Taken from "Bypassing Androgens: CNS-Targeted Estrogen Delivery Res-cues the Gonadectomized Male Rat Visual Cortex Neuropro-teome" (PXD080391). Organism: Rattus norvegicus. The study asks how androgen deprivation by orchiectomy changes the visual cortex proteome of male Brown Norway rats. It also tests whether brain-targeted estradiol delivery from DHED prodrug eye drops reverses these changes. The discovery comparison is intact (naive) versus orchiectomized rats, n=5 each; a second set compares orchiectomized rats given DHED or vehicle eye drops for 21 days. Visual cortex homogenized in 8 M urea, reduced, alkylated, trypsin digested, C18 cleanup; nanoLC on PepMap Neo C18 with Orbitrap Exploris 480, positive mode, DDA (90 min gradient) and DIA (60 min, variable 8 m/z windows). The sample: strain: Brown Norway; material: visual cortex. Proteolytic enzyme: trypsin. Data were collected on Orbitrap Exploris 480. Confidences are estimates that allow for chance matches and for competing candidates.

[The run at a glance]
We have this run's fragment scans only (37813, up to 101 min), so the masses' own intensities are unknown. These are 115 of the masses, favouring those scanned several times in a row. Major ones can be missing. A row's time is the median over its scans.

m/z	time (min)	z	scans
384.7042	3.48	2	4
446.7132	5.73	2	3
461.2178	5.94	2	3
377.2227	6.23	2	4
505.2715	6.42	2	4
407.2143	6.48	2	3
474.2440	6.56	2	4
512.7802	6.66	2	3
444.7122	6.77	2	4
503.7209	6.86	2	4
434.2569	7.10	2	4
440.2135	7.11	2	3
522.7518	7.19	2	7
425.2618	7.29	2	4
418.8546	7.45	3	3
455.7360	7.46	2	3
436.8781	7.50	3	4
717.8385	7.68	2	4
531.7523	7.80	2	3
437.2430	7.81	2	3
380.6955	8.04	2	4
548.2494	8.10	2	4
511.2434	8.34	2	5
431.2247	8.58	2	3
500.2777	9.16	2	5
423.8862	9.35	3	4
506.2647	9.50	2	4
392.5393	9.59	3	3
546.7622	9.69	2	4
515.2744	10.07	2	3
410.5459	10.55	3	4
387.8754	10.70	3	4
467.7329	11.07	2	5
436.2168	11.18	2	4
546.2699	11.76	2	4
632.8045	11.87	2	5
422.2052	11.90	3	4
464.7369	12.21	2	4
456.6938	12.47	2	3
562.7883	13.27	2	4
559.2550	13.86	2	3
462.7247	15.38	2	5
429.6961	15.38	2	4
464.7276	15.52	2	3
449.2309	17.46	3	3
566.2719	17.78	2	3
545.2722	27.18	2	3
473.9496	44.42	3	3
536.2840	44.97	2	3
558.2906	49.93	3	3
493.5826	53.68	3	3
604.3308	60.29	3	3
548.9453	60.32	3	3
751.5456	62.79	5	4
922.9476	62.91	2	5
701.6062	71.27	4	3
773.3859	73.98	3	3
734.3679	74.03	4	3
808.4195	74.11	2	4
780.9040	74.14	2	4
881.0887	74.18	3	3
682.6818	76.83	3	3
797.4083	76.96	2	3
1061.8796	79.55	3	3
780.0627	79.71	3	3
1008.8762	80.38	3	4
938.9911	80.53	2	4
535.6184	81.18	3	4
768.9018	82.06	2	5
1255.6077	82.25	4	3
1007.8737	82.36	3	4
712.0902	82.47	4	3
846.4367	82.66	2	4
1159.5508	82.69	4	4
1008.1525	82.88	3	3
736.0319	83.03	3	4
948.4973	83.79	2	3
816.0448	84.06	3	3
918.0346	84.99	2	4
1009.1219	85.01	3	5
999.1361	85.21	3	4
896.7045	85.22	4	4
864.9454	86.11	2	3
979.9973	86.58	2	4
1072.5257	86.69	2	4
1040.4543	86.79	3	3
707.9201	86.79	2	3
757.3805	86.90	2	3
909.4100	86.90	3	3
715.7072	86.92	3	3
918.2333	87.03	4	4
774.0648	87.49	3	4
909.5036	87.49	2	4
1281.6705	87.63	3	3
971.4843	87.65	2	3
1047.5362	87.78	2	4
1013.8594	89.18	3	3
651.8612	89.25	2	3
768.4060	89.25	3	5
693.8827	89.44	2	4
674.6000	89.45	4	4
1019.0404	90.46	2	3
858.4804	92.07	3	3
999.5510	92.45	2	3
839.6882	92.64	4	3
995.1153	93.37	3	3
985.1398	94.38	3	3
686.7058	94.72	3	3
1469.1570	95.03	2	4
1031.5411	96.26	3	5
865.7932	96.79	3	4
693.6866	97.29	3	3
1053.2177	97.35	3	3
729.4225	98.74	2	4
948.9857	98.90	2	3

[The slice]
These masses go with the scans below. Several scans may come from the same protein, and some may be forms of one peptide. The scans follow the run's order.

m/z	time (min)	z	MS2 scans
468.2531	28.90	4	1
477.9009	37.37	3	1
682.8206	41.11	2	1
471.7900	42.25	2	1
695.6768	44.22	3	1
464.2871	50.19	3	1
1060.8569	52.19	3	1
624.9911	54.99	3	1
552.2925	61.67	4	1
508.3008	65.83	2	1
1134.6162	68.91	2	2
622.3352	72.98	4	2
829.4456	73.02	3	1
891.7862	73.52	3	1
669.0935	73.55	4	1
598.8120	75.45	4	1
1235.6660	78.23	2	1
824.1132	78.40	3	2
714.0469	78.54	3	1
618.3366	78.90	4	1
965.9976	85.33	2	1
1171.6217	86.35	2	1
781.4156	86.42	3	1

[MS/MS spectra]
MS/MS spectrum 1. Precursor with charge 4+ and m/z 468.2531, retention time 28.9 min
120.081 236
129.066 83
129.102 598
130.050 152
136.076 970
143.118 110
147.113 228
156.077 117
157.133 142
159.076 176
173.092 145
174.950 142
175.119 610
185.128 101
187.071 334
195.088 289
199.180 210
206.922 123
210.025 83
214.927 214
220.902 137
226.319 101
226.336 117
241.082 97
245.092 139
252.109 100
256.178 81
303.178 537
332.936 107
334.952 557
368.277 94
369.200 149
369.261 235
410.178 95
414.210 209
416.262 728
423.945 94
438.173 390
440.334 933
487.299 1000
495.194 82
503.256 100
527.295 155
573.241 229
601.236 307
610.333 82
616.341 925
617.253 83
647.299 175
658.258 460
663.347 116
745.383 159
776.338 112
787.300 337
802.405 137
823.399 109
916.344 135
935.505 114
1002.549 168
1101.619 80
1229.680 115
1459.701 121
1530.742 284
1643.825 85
Possible peptides: {"LILAANRDESYHRPSK": 0.90}
Interpreted peaks:
y1-H2O: 129.102
Y immonium: 136.076
y1: 147.113
a2: 199.180
y4: 487.299
precursor(2+): 935.505
y12: 1459.701
y13: 1530.742
y14: 1643.825

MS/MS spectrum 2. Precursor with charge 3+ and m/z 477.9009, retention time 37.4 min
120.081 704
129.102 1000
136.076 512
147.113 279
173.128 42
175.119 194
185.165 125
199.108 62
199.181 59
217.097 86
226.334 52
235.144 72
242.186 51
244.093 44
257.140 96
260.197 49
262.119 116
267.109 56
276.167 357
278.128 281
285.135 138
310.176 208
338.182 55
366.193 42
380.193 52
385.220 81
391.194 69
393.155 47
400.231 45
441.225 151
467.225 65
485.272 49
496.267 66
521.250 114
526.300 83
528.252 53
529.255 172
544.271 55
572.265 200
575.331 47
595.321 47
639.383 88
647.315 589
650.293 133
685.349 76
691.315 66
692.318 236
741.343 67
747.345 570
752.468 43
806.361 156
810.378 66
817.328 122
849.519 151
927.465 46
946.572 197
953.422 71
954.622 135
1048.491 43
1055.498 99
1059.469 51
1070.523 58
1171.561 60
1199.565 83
Possible peptides: {"HFVGMLPEKDCR": 0.99}
Interpreted peaks:
F immonium: 120.081
y1: 175.119
a2: 257.140
y2: 278.128
b2: 285.135
b3-H2O: 366.193
y3: 393.155
b4: 441.225
y4: 521.250
a5: 544.271
b5: 572.265
y5: 650.293
b6: 685.349
y6: 747.345
y9: 1048.491

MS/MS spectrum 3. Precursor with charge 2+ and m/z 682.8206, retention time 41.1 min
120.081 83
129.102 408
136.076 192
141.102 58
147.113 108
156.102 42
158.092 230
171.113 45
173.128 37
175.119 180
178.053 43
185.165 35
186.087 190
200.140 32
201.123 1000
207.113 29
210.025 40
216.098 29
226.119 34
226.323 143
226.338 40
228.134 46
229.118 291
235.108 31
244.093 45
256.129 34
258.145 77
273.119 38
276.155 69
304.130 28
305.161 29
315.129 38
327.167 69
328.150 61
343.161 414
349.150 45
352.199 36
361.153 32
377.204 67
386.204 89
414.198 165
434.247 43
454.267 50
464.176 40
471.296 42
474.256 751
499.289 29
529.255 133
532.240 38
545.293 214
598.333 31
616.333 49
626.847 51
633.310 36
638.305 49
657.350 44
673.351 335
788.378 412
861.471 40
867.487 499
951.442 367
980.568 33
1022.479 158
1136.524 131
Possible peptides: {"DINAYN(+0.98)GAAPTEK": 0.99}
Interpreted peaks:
y1-H2O: 129.102
Y immonium: 136.076
y1: 147.113
int NA-CO: 158.092
int NA: 186.087
int IN-CO: 200.140
a2: 201.123
int AY-CO: 207.113
int IN: 228.134
b2: 229.118
int AY: 235.108
int N(+0.98)GA: 244.093
y2-H2O: 258.145
y2: 276.155
int N(+0.98)GAA: 315.129
int PTE: 328.150
b3: 343.161
int NAY: 349.150
y3: 377.204
a4: 386.204
b4: 414.198
int NAYN(+0.98): 464.176
y4: 474.256
y5: 545.293
y6: 616.333
y7: 673.351
y8: 788.378
y9: 951.442
y10: 1022.479
y11: 1136.524

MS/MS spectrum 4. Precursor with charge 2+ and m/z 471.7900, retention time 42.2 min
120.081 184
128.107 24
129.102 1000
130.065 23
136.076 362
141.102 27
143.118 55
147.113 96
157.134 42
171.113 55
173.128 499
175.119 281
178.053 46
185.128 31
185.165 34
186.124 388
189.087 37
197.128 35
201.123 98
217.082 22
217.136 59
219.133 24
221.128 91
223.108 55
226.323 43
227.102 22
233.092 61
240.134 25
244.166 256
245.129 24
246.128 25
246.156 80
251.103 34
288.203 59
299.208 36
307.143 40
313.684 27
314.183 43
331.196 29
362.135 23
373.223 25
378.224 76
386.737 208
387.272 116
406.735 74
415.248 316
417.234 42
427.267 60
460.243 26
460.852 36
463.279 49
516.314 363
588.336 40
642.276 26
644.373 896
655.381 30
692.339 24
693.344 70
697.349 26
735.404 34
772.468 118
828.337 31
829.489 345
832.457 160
Possible peptides: unidentified
A peptide near this m/z would explain some peaks: SLYSEPFKESPK (3+, m/z 471.24): y1 147.113, b2 201.123, y2 244.166, y3 331.196, y4 460.243, y5 588.336, y6 735.404, y7 832.457

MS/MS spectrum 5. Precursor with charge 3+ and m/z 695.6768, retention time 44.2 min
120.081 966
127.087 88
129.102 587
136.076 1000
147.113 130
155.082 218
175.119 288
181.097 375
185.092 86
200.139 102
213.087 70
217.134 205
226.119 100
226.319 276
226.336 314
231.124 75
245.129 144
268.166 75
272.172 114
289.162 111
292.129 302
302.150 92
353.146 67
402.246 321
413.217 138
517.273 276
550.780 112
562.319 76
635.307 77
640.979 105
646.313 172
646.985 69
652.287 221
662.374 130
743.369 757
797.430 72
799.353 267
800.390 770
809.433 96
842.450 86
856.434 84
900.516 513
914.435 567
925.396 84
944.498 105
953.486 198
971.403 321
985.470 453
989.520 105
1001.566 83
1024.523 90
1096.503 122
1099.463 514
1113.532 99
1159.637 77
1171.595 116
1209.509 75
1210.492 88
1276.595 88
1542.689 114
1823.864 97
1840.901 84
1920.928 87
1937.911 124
Possible peptides: {"FPGIKHEYQANGPEDLNR": 0.99}
Interpreted peaks:
F immonium: 120.081
int PG-CO: 127.087
Y immonium: 136.076
int PG: 155.082
y1: 175.119
a2: 217.134
b2: 245.129
int PGI: 268.166
y2: 289.162
b3: 302.150
y3: 402.246
y4: 517.273
b9(2+): 550.780
y5: 646.313
b6-H2O: 662.374
y6: 743.369
y7: 800.390
b7: 809.433
y8: 914.435
y9: 985.470
y10-NH3: 1096.503
y10: 1113.532
b10: 1171.595
y11: 1276.595
y13: 1542.689
y16-NH3: 1823.864
y16: 1840.901
y17-NH3: 1920.928
Probably co-isolated: YQQGDFGYC(+57.02)PR (2+, m/z 695.80): y2 272.172, b2 292.129, y5 652.287, y6 799.353, y8 971.403, y9 1099.463

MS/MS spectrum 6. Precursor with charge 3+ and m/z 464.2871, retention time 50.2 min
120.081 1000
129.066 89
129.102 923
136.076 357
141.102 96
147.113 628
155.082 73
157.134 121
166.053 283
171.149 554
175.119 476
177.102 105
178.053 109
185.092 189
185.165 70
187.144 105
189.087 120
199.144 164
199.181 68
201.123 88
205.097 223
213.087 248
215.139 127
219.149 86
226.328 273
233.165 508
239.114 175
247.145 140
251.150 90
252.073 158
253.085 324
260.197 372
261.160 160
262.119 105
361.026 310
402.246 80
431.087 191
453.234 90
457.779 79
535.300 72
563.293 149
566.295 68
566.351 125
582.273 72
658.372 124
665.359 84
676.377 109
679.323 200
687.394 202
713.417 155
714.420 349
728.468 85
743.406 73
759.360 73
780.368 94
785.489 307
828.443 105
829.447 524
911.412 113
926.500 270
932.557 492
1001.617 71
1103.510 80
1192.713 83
Possible peptides: {"VVFIFGPDKKLK": 0.99}
Interpreted peaks:
F immonium: 120.081
y1-H2O: 129.102
y1: 147.113
a2: 171.149
b2: 199.144
y2: 260.197
y8-H2O(2+): 457.779
y6: 728.468
y7: 785.489
y8: 932.557
y10: 1192.713

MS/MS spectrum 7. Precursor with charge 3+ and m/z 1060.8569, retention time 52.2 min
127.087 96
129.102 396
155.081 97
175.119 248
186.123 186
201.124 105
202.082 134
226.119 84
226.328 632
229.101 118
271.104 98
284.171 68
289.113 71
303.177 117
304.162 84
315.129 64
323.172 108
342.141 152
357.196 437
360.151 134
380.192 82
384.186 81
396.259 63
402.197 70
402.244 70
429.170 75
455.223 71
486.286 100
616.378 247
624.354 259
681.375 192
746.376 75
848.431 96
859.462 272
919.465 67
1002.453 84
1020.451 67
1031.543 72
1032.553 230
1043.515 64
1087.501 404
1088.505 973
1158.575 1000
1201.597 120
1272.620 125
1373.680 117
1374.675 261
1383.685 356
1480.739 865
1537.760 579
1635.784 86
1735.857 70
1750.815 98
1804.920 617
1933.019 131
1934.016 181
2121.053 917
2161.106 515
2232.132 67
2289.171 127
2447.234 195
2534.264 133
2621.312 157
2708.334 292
Possible peptides: {"ISNSASSSGTGAPMKPAVGPPQPSDQDTLVQR": 0.99}
Interpreted peaks:
int GP-CO: 127.087
int GP: 155.081
y1: 175.119
b2: 201.124
int SN: 202.082
int PQ: 226.119
int PM: 229.101
int SNS-H2O: 271.104
int SNS: 289.113
y2: 303.177
int PPQ: 323.172
int PMK: 357.196
int SNSA: 360.151
int GPPQ: 380.192
b4-H2O: 384.186
int KPAV: 396.259
b4: 402.197
y3: 402.244
b5-H2O: 455.223
y5: 616.378
int PMKPAV: 624.354
y7: 859.462
b12-H2O: 1002.453
b12: 1020.451
y9-H2O: 1043.515
y10: 1158.575
y12: 1383.685
y13: 1480.739
y14: 1537.760
y17: 1804.920
y18: 1933.019
y18+i: 1934.016
y20: 2161.106
y21: 2232.132
y22: 2289.171
y24: 2447.234
y25: 2534.264
y26: 2621.312
y27: 2708.334

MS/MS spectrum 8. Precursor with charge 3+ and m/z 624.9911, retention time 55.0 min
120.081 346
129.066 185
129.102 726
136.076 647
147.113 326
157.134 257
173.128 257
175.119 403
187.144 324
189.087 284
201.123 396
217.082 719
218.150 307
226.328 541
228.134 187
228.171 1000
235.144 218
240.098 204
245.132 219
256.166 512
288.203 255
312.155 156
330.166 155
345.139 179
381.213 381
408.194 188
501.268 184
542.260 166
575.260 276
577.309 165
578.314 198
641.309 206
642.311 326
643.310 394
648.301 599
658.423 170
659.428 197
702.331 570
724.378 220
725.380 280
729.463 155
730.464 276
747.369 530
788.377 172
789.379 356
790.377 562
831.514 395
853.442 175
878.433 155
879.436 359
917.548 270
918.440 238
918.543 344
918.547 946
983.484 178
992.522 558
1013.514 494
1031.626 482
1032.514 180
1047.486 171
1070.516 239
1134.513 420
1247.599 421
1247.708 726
Possible peptides: {"KGESVM(+15.99)VLPTLPEEEAK": 0.90}
Interpreted peaks:
y1-H2O: 129.102
y1: 147.113
y2-NH3: 201.123
y2: 218.150
y3-NH3: 330.166
b5: 501.268
b6: 648.301
y6: 702.331
b7: 747.369
y9: 1013.514

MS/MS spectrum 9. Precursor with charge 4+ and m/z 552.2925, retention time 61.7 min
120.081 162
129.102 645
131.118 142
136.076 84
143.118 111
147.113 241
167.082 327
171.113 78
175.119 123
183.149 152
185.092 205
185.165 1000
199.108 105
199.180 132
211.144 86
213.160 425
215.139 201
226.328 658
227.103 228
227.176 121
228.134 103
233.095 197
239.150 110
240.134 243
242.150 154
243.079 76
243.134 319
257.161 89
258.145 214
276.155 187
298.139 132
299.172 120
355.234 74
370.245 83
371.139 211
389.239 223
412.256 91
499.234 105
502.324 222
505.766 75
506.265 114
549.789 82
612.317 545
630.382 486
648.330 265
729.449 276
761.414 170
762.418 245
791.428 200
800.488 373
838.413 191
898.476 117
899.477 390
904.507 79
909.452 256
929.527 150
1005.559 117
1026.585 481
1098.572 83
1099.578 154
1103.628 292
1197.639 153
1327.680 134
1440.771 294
Possible peptides: {"LQGGKDFNMPLTISSLKDGGK": 0.90}
Interpreted peaks:
F immonium: 120.081
y1-H2O: 129.102
y1: 147.113
b2: 242.150
b3: 299.172
y8: 791.428
y9: 904.507
y10: 1005.559
Probably co-isolated: EMQKLPEAVQLIEK (3+, m/z 552.64): y2 276.155, y3 389.239, y4 502.324, y5 630.382, y6 729.449, y7 800.488, y8 929.527, y9 1026.585

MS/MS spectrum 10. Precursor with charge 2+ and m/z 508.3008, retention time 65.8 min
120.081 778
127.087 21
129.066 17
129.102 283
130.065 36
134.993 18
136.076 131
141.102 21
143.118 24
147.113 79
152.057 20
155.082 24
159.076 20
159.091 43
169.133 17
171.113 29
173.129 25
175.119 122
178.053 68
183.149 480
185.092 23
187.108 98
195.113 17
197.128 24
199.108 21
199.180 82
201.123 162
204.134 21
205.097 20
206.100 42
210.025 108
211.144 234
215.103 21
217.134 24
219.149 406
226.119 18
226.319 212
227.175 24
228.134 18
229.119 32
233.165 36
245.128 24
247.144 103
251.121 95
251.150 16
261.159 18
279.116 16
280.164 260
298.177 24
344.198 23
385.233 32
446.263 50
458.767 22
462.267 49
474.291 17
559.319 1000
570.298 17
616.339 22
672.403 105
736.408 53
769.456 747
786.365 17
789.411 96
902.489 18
Possible peptides: {"VFPLPSLSR": 0.99}
Interpreted peaks:
F immonium: 120.081
int SL-CO: 173.129
y1: 175.119
int PL-CO: 183.149
int PS: 185.092
int SL: 201.123
int PL: 211.144
a2: 219.149
y2-NH3: 245.128
b2: 247.144
y5(2+): 280.164
int LPS: 298.177
b3: 344.198
y7(2+): 385.233
y8(2+): 458.767
y4: 462.267
y5: 559.319
y6: 672.403
y7: 769.456

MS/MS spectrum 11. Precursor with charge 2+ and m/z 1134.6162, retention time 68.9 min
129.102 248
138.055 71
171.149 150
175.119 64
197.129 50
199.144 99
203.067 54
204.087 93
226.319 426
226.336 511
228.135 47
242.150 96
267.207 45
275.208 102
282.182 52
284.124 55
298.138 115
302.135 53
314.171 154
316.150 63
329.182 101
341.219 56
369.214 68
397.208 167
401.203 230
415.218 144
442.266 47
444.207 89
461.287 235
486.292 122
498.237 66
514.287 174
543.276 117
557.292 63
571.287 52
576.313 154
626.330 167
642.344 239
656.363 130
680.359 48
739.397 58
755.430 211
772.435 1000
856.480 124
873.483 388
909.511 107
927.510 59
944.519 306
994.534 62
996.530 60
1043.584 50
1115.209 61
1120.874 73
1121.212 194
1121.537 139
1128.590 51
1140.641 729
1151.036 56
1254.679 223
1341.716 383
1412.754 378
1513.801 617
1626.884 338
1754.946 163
Possible peptides: {"VVDSLQLTASNPVATPVDWKK": 0.99}
Interpreted peaks:
y1-H2O: 129.102
a2: 171.149
int PV: 197.129
b2: 199.144
int DS: 203.067
int LQ: 242.150
y2: 275.208
int VDS-H2O: 284.124
int DSL-H2O: 298.138
int VDS: 302.135
b3: 314.171
int DSL: 316.150
int SLQ: 329.182
int PVAT: 369.214
b4: 401.203
int VDSL: 415.218
int SLQL: 442.266
int DSLQ: 444.207
y3: 461.287
a5: 486.292
int PVDW: 498.237
b5: 514.287
y4: 576.313
int PVDWK: 626.330
b6: 642.344
b7: 755.430
y6: 772.435
b8: 856.480
y7: 873.483
b9-H2O: 909.511
b9: 927.510
y8: 944.519
b10-H2O: 996.530
y9: 1043.584
b11: 1128.590
y10: 1140.641
y11: 1254.679
y12: 1341.716
y13: 1412.754
y14: 1513.801
y15: 1626.884
y16: 1754.946

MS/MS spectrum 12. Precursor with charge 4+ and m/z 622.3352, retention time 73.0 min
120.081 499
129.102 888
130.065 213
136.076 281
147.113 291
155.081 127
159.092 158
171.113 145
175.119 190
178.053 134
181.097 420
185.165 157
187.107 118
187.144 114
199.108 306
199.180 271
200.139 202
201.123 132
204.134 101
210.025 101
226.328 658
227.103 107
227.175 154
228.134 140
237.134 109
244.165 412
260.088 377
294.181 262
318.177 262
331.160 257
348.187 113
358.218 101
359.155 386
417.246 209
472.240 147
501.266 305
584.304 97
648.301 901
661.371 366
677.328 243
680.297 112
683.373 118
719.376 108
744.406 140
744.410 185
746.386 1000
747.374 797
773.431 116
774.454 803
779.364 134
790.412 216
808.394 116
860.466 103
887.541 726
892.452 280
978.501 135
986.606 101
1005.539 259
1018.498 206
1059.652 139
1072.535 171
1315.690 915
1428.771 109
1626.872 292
Against scan 8, the neutral mass is about 613.36 Da heavier. Recurring here: scan 8's b5, b6, b7 and y1. Moved by the same mass: that scan's y6 to 1315.690 (y11 here), y9 to 1626.872 (y14 here).
Possible peptides: {"KGESVM(+15.99)VLPTLPEEEAKQLFPK": 0.90}
Interpreted peaks:
F immonium: 120.081
y1-H2O: 129.102
y1: 147.113
y2: 244.165
b5: 501.266
b6-CH4SO: 584.304
b6: 648.301
b7-CH4SO: 683.373
a7: 719.376
b7: 747.374
y11: 1315.690
y12: 1428.771
y14: 1626.872

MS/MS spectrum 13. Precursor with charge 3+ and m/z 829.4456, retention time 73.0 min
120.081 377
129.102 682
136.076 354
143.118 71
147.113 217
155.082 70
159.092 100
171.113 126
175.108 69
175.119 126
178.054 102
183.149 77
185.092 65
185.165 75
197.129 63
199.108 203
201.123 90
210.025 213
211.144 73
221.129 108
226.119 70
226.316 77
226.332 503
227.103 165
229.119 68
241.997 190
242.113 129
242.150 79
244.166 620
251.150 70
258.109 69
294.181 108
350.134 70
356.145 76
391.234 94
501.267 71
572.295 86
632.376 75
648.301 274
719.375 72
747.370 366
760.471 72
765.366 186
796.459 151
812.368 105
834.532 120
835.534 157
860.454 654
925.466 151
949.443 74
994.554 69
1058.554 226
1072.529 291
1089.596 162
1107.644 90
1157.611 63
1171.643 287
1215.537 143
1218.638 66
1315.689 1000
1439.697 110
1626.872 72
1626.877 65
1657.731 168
Same neutral mass as scan 12, in a different charge state and at about the same time. Shared peaks include scan 12's b5, b6, b7, y1, y2, y11 and y14.
Possible peptides: {"KGESVM(+15.99)VLPTLPEEEAKQLFPK": 0.99}
Interpreted peaks:
F immonium: 120.081
y1-H2O: 129.102
y1: 147.113
int PT-CO: 171.113
int LP-CO: 183.149
int PT: 199.108
int LP: 211.144
int PE: 227.103
int QL: 242.150
y2: 244.166
int PEE: 356.145
y3: 391.234
b5: 501.267
y5: 632.376
b6: 648.301
a7: 719.375
b7: 747.370
y6: 760.471
b8-CH4SO: 796.459
b8: 860.454
b10-CH4SO: 994.554
b10: 1058.554
y9: 1089.596
b11-CH4SO: 1107.644
b11: 1171.643
y10: 1218.638
y11: 1315.689
y14: 1626.872

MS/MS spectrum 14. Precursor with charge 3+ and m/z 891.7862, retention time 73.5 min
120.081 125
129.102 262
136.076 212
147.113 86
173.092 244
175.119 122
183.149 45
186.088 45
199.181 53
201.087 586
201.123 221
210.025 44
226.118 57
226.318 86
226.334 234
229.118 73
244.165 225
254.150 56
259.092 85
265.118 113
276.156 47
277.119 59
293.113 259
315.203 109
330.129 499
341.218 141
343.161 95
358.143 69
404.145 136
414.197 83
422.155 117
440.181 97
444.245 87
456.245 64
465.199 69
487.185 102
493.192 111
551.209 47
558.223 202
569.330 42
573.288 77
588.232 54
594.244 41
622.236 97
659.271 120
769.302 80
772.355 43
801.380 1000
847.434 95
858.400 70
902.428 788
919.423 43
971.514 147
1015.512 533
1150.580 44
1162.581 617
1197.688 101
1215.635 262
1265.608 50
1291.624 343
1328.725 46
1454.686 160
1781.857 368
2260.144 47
Compared with scan 3, the neutral mass is about 1308.71 Da heavier. The peaks in common include that scan's b2, b3 and b4. Shifted by that mass: scan 3's y9 to 2260.144 (y20 here).
Possible peptides: {"DINAYNGAAPTEKLPFPIIDDKDR": 0.90}
Interpreted peaks:
F immonium: 120.081
Y immonium: 136.076
y1: 175.119
a2: 201.123
b2: 229.118
b3: 343.161
b4: 414.197
y8: 971.514
y10: 1215.635
y11: 1328.725
y20: 2260.144
Probably co-isolated: AEEYEFLTPMEEAPK (2+, m/z 892.41): y1 147.113, b2 201.087, y2 244.165, y3 315.203, b3 330.129, y4 444.245, b4 493.192, y5 573.288, b5 622.236, b6 769.302, y7 801.380, y8 902.428, y9 1015.512, y10 1162.581, y11 1291.624, y12 1454.686

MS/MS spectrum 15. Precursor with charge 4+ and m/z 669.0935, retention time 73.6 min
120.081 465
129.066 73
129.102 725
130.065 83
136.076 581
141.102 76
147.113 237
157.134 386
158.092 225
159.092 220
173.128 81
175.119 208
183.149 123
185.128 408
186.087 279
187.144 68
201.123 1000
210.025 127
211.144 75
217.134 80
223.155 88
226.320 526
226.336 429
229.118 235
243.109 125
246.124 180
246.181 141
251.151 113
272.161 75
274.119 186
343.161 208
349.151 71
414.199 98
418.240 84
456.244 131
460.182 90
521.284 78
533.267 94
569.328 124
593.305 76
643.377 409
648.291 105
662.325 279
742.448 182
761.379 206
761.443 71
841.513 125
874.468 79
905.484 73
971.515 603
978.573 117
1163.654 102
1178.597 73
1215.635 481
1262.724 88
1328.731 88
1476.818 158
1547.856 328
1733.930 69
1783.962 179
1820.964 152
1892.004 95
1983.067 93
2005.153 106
The same neutral mass as scan 14, at another charge and at about the same time. Recurring here: scan 14's b2, b3, b4, y1, y8, y10 and y11.
Possible peptides: {"DINAYNGAAPTEKLPFPIIDDKDR": 0.99}
Interpreted peaks:
F immonium: 120.081
Y immonium: 136.076
y1-NH3: 158.092
y1: 175.119
a2: 201.123
b2: 229.118
int NGA: 243.109
b3: 343.161
int NAY: 349.151
b4: 414.199
y3: 418.240
int PTEK: 456.244
y4: 533.267
int PTEKL: 569.328
y5: 648.291
y6: 761.379
y7: 874.468
y8: 971.515
y10: 1215.635
y11: 1328.731
y15: 1783.962
y18: 1983.067
Probably co-isolated: IASWADVVNAHVVPGSGVVK (3+, m/z 669.03): y1 147.113, b2 185.128, y2 246.181, b3 272.161, y7 643.377, y8 742.448, y9 841.513, y10 978.573, y12 1163.654, y13 1262.724, y15 1476.818, y16 1547.856, y17 1733.930, y18 1820.964, y19 1892.004

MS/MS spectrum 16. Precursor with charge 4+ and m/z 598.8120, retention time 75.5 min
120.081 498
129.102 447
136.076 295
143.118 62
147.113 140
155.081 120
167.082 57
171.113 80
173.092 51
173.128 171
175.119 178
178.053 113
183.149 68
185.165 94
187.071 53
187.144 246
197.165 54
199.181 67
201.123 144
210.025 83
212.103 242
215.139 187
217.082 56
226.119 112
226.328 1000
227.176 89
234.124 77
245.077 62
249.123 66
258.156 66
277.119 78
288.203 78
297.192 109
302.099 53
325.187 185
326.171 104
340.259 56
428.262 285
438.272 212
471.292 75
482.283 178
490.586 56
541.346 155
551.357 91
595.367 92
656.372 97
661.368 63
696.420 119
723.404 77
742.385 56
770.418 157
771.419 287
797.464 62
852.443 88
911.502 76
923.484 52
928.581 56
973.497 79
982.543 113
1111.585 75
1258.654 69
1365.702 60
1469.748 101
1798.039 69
Possible peptides: {"PGGLLLGDEAPNFEANTTIGHIR": 0.99}
Interpreted peaks:
F immonium: 120.081
b2: 155.081
y1: 175.119
b3: 212.103
y2: 288.203
a4: 297.192
int GDE: 302.099
b4: 325.187
int LLL: 340.259
b5: 438.272
y4: 482.283
y13(3+): 490.586
b6: 551.357
y5: 595.367
y6: 696.420
b8: 723.404
y7: 797.464
b9: 852.443
y8: 911.502
b10: 923.484
y9: 982.543
y10: 1111.585
y11: 1258.654
y13: 1469.748

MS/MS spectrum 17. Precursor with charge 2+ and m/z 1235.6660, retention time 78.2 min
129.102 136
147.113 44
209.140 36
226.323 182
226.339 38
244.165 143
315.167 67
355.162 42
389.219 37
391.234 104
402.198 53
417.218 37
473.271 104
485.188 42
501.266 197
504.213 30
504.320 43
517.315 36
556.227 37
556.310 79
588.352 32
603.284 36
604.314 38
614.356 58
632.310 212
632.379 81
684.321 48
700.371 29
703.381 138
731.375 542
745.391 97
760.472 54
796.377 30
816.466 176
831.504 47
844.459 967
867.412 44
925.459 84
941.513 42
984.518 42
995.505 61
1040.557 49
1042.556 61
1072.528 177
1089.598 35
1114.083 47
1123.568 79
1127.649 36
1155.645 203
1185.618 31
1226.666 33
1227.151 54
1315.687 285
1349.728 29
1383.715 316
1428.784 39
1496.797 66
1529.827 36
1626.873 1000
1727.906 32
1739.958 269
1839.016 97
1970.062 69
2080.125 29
Relative to scan 12, this peptide measures about 15.99 Da lighter. Shared peaks include scan 12's b5, y1, y2, y11, y12 and y14. Moved by the same mass: that scan's b6 to 632.310, b7 to 731.375.
Possible peptides: {"KGESVMVLPTLPEEEAKQLFPK": 0.99}
Interpreted peaks:
y1-H2O: 129.102
y1: 147.113
y2: 244.165
b3: 315.167
int QLF: 389.219
y3: 391.234
b4: 402.198
int SVMV: 417.218
a5: 473.271
int PEEE: 485.188
b5: 501.266
y4: 504.320
int KQLF: 517.315
int PEEEA: 556.227
a6: 604.314
b6: 632.310
y5: 632.379
int PEEEAK: 684.321
a7: 703.381
b7: 731.375
y6: 760.472
a8: 816.466
y7: 831.504
b8: 844.459
b9: 941.513
b19(2+): 1040.557
b10: 1042.556
y9: 1089.598
b20(2+): 1114.083
a11: 1127.649
b11: 1155.645
precursor-H2O(2+): 1226.666
precursor-NH3(2+): 1227.151
y11: 1315.687
y12: 1428.784
y13: 1529.827
y14: 1626.873
y15: 1739.958
y16: 1839.016
y17: 1970.062
b19: 2080.125

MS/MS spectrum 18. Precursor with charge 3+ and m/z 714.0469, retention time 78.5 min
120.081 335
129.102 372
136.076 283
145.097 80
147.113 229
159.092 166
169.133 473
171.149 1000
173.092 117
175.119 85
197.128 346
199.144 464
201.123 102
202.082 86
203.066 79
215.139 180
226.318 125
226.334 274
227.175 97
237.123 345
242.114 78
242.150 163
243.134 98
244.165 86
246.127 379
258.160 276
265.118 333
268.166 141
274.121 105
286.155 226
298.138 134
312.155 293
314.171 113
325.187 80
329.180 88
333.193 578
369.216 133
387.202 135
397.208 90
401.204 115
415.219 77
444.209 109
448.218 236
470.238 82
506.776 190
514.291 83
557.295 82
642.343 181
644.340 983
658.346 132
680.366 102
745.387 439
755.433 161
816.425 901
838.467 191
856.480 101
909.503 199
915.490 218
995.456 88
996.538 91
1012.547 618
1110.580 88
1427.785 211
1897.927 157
Relative to scan 11, the neutral mass is about 128.10 Da lighter. Recurring here: that scan's b2, b3, b4, b5, b6, b7 and b8. Moved by the same mass: scan 11's y2 to 147.113 (y1 here), y3 to 333.193 (y2 here), y4 to 448.218 (y3 here), y6 to 644.340 (y5 here), y7 to 745.387 (y6 here).
Possible peptides: {"VVDSLQLTASNPVATPVDWK": 0.99}
Interpreted peaks:
y1-H2O: 129.102
int TA-CO: 145.097
y1: 147.113
W immonium: 159.092
int PV-CO: 169.133
a2: 171.149
int TA: 173.092
int PV: 197.128
b2: 199.144
int SL: 201.123
int SN: 202.082
int DS: 203.066
int LT: 215.139
int LQ: 242.150
int PVA: 268.166
int PVD: 312.155
b3: 314.171
int SLQ: 329.180
y2: 333.193
int PVAT: 369.216
b4: 401.204
int VDSL: 415.219
int DSLQ: 444.209
y3: 448.218
y9(2+): 506.776
b5: 514.291
b6: 642.343
y5: 644.340
y6: 745.387
b7: 755.433
y7: 816.425
b8-H2O: 838.467
b8: 856.480
b9-H2O: 909.503
y8: 915.490
b10-H2O: 996.538
y9: 1012.547
b11-H2O: 1110.580

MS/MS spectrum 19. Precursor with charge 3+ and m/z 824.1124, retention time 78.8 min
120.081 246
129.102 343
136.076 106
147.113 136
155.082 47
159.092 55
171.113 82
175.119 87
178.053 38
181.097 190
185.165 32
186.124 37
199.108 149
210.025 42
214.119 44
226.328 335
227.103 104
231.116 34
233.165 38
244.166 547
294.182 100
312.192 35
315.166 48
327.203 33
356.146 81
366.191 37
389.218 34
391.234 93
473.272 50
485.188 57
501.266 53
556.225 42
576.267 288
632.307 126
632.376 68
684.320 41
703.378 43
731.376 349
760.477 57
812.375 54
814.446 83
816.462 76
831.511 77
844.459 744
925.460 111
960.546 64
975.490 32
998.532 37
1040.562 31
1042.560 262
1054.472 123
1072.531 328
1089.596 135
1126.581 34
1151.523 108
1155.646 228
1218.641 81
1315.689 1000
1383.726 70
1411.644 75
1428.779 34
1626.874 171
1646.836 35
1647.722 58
The same neutral mass as scan 17, in a different charge state. Shared peaks include that scan's y3, y5, y6, y7, y9, y11, y12 and y14.
Possible peptides: {"KGESVMVLPTLPEEEAKQLFPK": 0.99}
Interpreted peaks:
F immonium: 120.081
y1-H2O: 129.102
y1: 147.113
int PT-CO: 171.113
int PT-H2O: 181.097
b2: 186.124
int PT: 199.108
int PE: 227.103
int VM: 231.116
y2: 244.166
int LPT-H2O: 294.182
int LPT: 312.192
b3: 315.166
int PEE: 356.146
b7(2+): 366.191
y3: 391.234
a5: 473.272
int PEEE: 485.188
b5: 501.266
int PEEEA: 556.225
b6: 632.307
y5: 632.376
int PEEEAK: 684.320
a7: 703.378
b7: 731.376
y6: 760.477
a8: 816.462
y7: 831.511
b8: 844.459
y8: 960.546
b18-NH3(2+): 975.490
b19(2+): 1040.562
b10: 1042.560
y9: 1089.596
b11: 1155.646
y10: 1218.641
y11: 1315.689
y12: 1428.779
y14: 1626.874
Probably co-isolated: LFQEEFPGIPYPPDAAVEC(+57.02)HR (3+, m/z 824.73): y1 175.119, b3 389.218, y9 1054.472, y10 1151.523, y12 1411.644

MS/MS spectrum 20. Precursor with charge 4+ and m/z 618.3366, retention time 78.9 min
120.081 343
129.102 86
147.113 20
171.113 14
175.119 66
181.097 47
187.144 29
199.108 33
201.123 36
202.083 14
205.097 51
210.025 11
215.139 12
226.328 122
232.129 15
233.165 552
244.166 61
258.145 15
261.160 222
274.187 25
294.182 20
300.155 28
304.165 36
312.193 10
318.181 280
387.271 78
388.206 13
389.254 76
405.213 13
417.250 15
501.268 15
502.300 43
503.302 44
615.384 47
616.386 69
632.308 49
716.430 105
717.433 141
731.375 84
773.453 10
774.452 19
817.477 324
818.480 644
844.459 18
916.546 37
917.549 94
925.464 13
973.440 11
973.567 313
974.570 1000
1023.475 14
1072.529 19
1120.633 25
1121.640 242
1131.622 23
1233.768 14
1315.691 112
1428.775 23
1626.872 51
Same neutral mass as scan 17, in a different charge state. Shared peaks include that scan's b6, b7, b8, y1, y2, y11, y12 and y14.
Possible peptides: {"KGESVMVLPTLPEEEAKQLFPK": 0.90}
Interpreted peaks:
F immonium: 120.081
y1-H2O: 129.102
y1: 147.113
y2: 244.166
b5: 501.268
b6: 632.308
b7: 731.375
b8: 844.459
y11: 1315.691
y12: 1428.775
y14: 1626.872
Probably co-isolated: IFGVTTLDIVR (2+, m/z 617.36): y1 175.119, b2 261.160, y2 274.187, b3 318.181, y3 387.271, b4 417.250, y4 502.300, y5 615.384, y6 716.430, y7 817.477, y8 916.546, y9 973.567, y10 1120.633

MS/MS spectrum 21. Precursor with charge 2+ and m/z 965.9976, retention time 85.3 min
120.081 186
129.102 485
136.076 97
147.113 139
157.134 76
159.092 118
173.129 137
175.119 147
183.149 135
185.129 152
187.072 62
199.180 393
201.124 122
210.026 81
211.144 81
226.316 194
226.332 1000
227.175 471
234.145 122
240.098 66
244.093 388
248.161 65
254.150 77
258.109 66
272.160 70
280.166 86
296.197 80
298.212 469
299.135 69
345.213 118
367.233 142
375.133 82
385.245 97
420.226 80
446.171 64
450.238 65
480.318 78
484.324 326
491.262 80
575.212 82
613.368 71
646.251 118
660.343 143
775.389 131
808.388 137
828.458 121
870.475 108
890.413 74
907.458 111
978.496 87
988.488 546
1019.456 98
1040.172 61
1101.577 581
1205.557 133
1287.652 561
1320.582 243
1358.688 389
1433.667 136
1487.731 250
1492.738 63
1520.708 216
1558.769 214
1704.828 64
Possible peptides: {"LIALSIDSVEDHFAWSK": 0.99}
Interpreted peaks:
F immonium: 120.081
y1-H2O: 129.102
y1: 147.113
W immonium: 159.092
a2: 199.180
b2: 227.175
y2: 234.145
int ALS-H2O: 254.150
int ALS: 272.160
b3: 298.212
int IALS: 385.245
y3: 420.226
b5-H2O: 480.318
y4: 491.262
y6: 775.389
y14-H2O(2+): 808.388
y7: 890.413
y8: 1019.456
y10: 1205.557
y11: 1320.582
y12: 1433.667
y13: 1520.708
y15: 1704.828
Probably co-isolated: DAGMAEAWLC(+57.02)SQEPLVR (2+, m/z 966.95): y1 175.119, b2 187.072, b3 244.093, b4 375.133, b5 446.171, y4 484.324, b6 575.212, y5 613.368, b7 646.251, y7 828.458, y8 988.488, y9 1101.577, y10 1287.652, y11 1358.688, y12 1487.731, y13 1558.769

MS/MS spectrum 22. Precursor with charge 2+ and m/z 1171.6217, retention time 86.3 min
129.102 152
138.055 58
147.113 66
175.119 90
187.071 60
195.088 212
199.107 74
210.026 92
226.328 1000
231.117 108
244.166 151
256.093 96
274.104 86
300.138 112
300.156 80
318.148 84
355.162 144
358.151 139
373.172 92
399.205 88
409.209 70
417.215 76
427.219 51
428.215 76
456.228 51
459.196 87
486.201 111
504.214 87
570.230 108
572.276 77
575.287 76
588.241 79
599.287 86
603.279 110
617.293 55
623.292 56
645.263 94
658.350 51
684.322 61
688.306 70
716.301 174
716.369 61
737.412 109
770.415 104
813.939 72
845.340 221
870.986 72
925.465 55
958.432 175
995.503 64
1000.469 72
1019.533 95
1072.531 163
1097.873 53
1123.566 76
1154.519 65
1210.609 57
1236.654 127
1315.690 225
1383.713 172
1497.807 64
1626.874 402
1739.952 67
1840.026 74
Against scan 19, the neutral mass is about 128.09 Da lighter. Shared peaks include scan 19's y1, y2, y11 and y14. Shifted by that mass: that scan's b5 to 373.172 (b4 here), b6 to 504.214 (b5 here), b7 to 603.279 (b6 here), b8 to 716.369 (b7 here).
Possible peptides: {"GESVMVLPTLPEEEAKQLFPK": 0.90}
Interpreted peaks:
y1-H2O: 129.102
y1: 147.113
b2: 187.071
y2: 244.166
b3-H2O: 256.093
b3: 274.104
int SVM-H2O: 300.138
int SVM: 318.148
b4-H2O: 355.162
b4: 373.172
int SVMV: 417.215
b5-H2O: 486.201
b5: 504.214
a6: 575.287
b6: 603.279
y11(2+): 658.350
int PEEEAK: 684.322
b7: 716.369
y14(2+): 813.939
y11: 1315.690
y14: 1626.874
y15: 1739.952

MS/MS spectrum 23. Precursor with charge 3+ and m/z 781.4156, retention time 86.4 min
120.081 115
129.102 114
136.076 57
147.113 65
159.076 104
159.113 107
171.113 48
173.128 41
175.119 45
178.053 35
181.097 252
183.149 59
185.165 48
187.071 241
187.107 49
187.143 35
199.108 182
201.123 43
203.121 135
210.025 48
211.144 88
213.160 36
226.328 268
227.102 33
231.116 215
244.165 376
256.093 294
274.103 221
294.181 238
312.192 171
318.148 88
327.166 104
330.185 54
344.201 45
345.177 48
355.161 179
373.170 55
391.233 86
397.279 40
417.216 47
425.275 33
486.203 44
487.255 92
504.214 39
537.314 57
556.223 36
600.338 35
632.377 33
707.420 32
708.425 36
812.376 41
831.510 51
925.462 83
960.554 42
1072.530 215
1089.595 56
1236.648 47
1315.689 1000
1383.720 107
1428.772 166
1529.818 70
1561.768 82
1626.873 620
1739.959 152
The same neutral mass as scan 22, in a different charge state and at about the same time. Shared peaks include that scan's b3, b4, b5, y1, y2, y11, y14 and y15.
Possible peptides: {"GESVMVLPTLPEEEAKQLFPK": 0.99}
Interpreted peaks:
F immonium: 120.081
y1-H2O: 129.102
y1: 147.113
a2: 159.076
int SV-CO: 159.113
int PT-CO: 171.113
int PT-H2O: 181.097
int LP-CO: 183.149
int VL-CO: 185.165
b2: 187.071
int SV: 187.107
int PT: 199.108
int VM-CO: 203.121
int LP: 211.144
int VL: 213.160
int PE: 227.102
int VM: 231.116
y2: 244.165
b3-H2O: 256.093
b3: 274.103
int LPT-H2O: 294.181
int LPT: 312.192
int SVM: 318.148
int VMV: 330.185
int MVL: 344.201
a4: 345.177
b4-H2O: 355.161
b4: 373.170
y3: 391.233
int SVMV: 417.216
int LPTL: 425.275
b5-H2O: 486.203
b5: 504.214
int PEEEA: 556.223
y5: 632.377
y7: 831.510
y8: 960.554
y9: 1089.595
y11: 1315.689
y12: 1428.772
y13: 1529.818
y14: 1626.873
y15: 1739.959

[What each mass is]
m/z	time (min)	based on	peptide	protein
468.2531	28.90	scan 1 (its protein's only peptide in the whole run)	LILAANRDESYHRPSK	Tango2 (rests on one peptide)
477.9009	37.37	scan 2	HFVGMLPEKDCR	Dstn
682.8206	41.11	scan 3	DINAYN(+0.98)GAAPTEK	Prdx6
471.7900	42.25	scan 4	no label	-
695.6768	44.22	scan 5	FPGIKHEYQANGPEDLNR	Dstn
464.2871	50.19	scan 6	VVFIFGPDKKLK	Prdx6
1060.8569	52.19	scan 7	ISNSASSSGTGAPMKPAVGPPQPSDQDTLVQR	Pdlim5
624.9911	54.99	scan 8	KGESVM(+15.99)VLPTLPEEEAK	Prdx6
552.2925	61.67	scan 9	LQGGKDFNMPLTISSLKDGGK	Pdlim5
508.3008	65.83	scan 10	VFPLPSLSR	Yjefn3
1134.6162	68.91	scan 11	VVDSLQLTASNPVATPVDWKK	Prdx6
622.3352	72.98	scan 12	KGESVM(+15.99)VLPTLPEEEAKQLFPK	Prdx6
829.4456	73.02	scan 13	KGESVM(+15.99)VLPTLPEEEAKQLFPK	Prdx6
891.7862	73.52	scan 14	DINAYNGAAPTEKLPFPIIDDKDR	Prdx6
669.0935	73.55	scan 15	DINAYNGAAPTEKLPFPIIDDKDR	Prdx6
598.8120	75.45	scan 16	PGGLLLGDEAPNFEANTTIGHIR	Prdx6
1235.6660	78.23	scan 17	KGESVMVLPTLPEEEAKQLFPK	Prdx6
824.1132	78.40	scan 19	KGESVMVLPTLPEEEAKQLFPK	Prdx6
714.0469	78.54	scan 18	VVDSLQLTASNPVATPVDWK	Prdx6
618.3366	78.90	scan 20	KGESVMVLPTLPEEEAKQLFPK	Prdx6
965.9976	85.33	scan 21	LIALSIDSVEDHFAWSK	Prdx6
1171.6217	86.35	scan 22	GESVMVLPTLPEEEAKQLFPK	Prdx6
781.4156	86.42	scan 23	GESVMVLPTLPEEEAKQLFPK	Prdx6

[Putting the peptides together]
- Scans 2 and 5: 2 peptides of Destrin (Dstn, Q7M0E3). These scans cover residues 70-81 and 128-145 of its 165 residues.
- Scans 3, 6, 8, 11, 12, 13, 14, 15, 16, 17, 18, 19, 20, 21, 22 and 23: 10 peptides of Peroxiredoxin-6 (Prdx6, O35244). These scans cover residues 2-24, 68-108, 133-144 and 163-204 of its 224 residues.
- Scans 7 and 9: 2 peptides of PDZ and LIM domain protein 5 (Pdlim5, Q62920). These scans cover residues 18-38 and 371-402 of its 591 residues.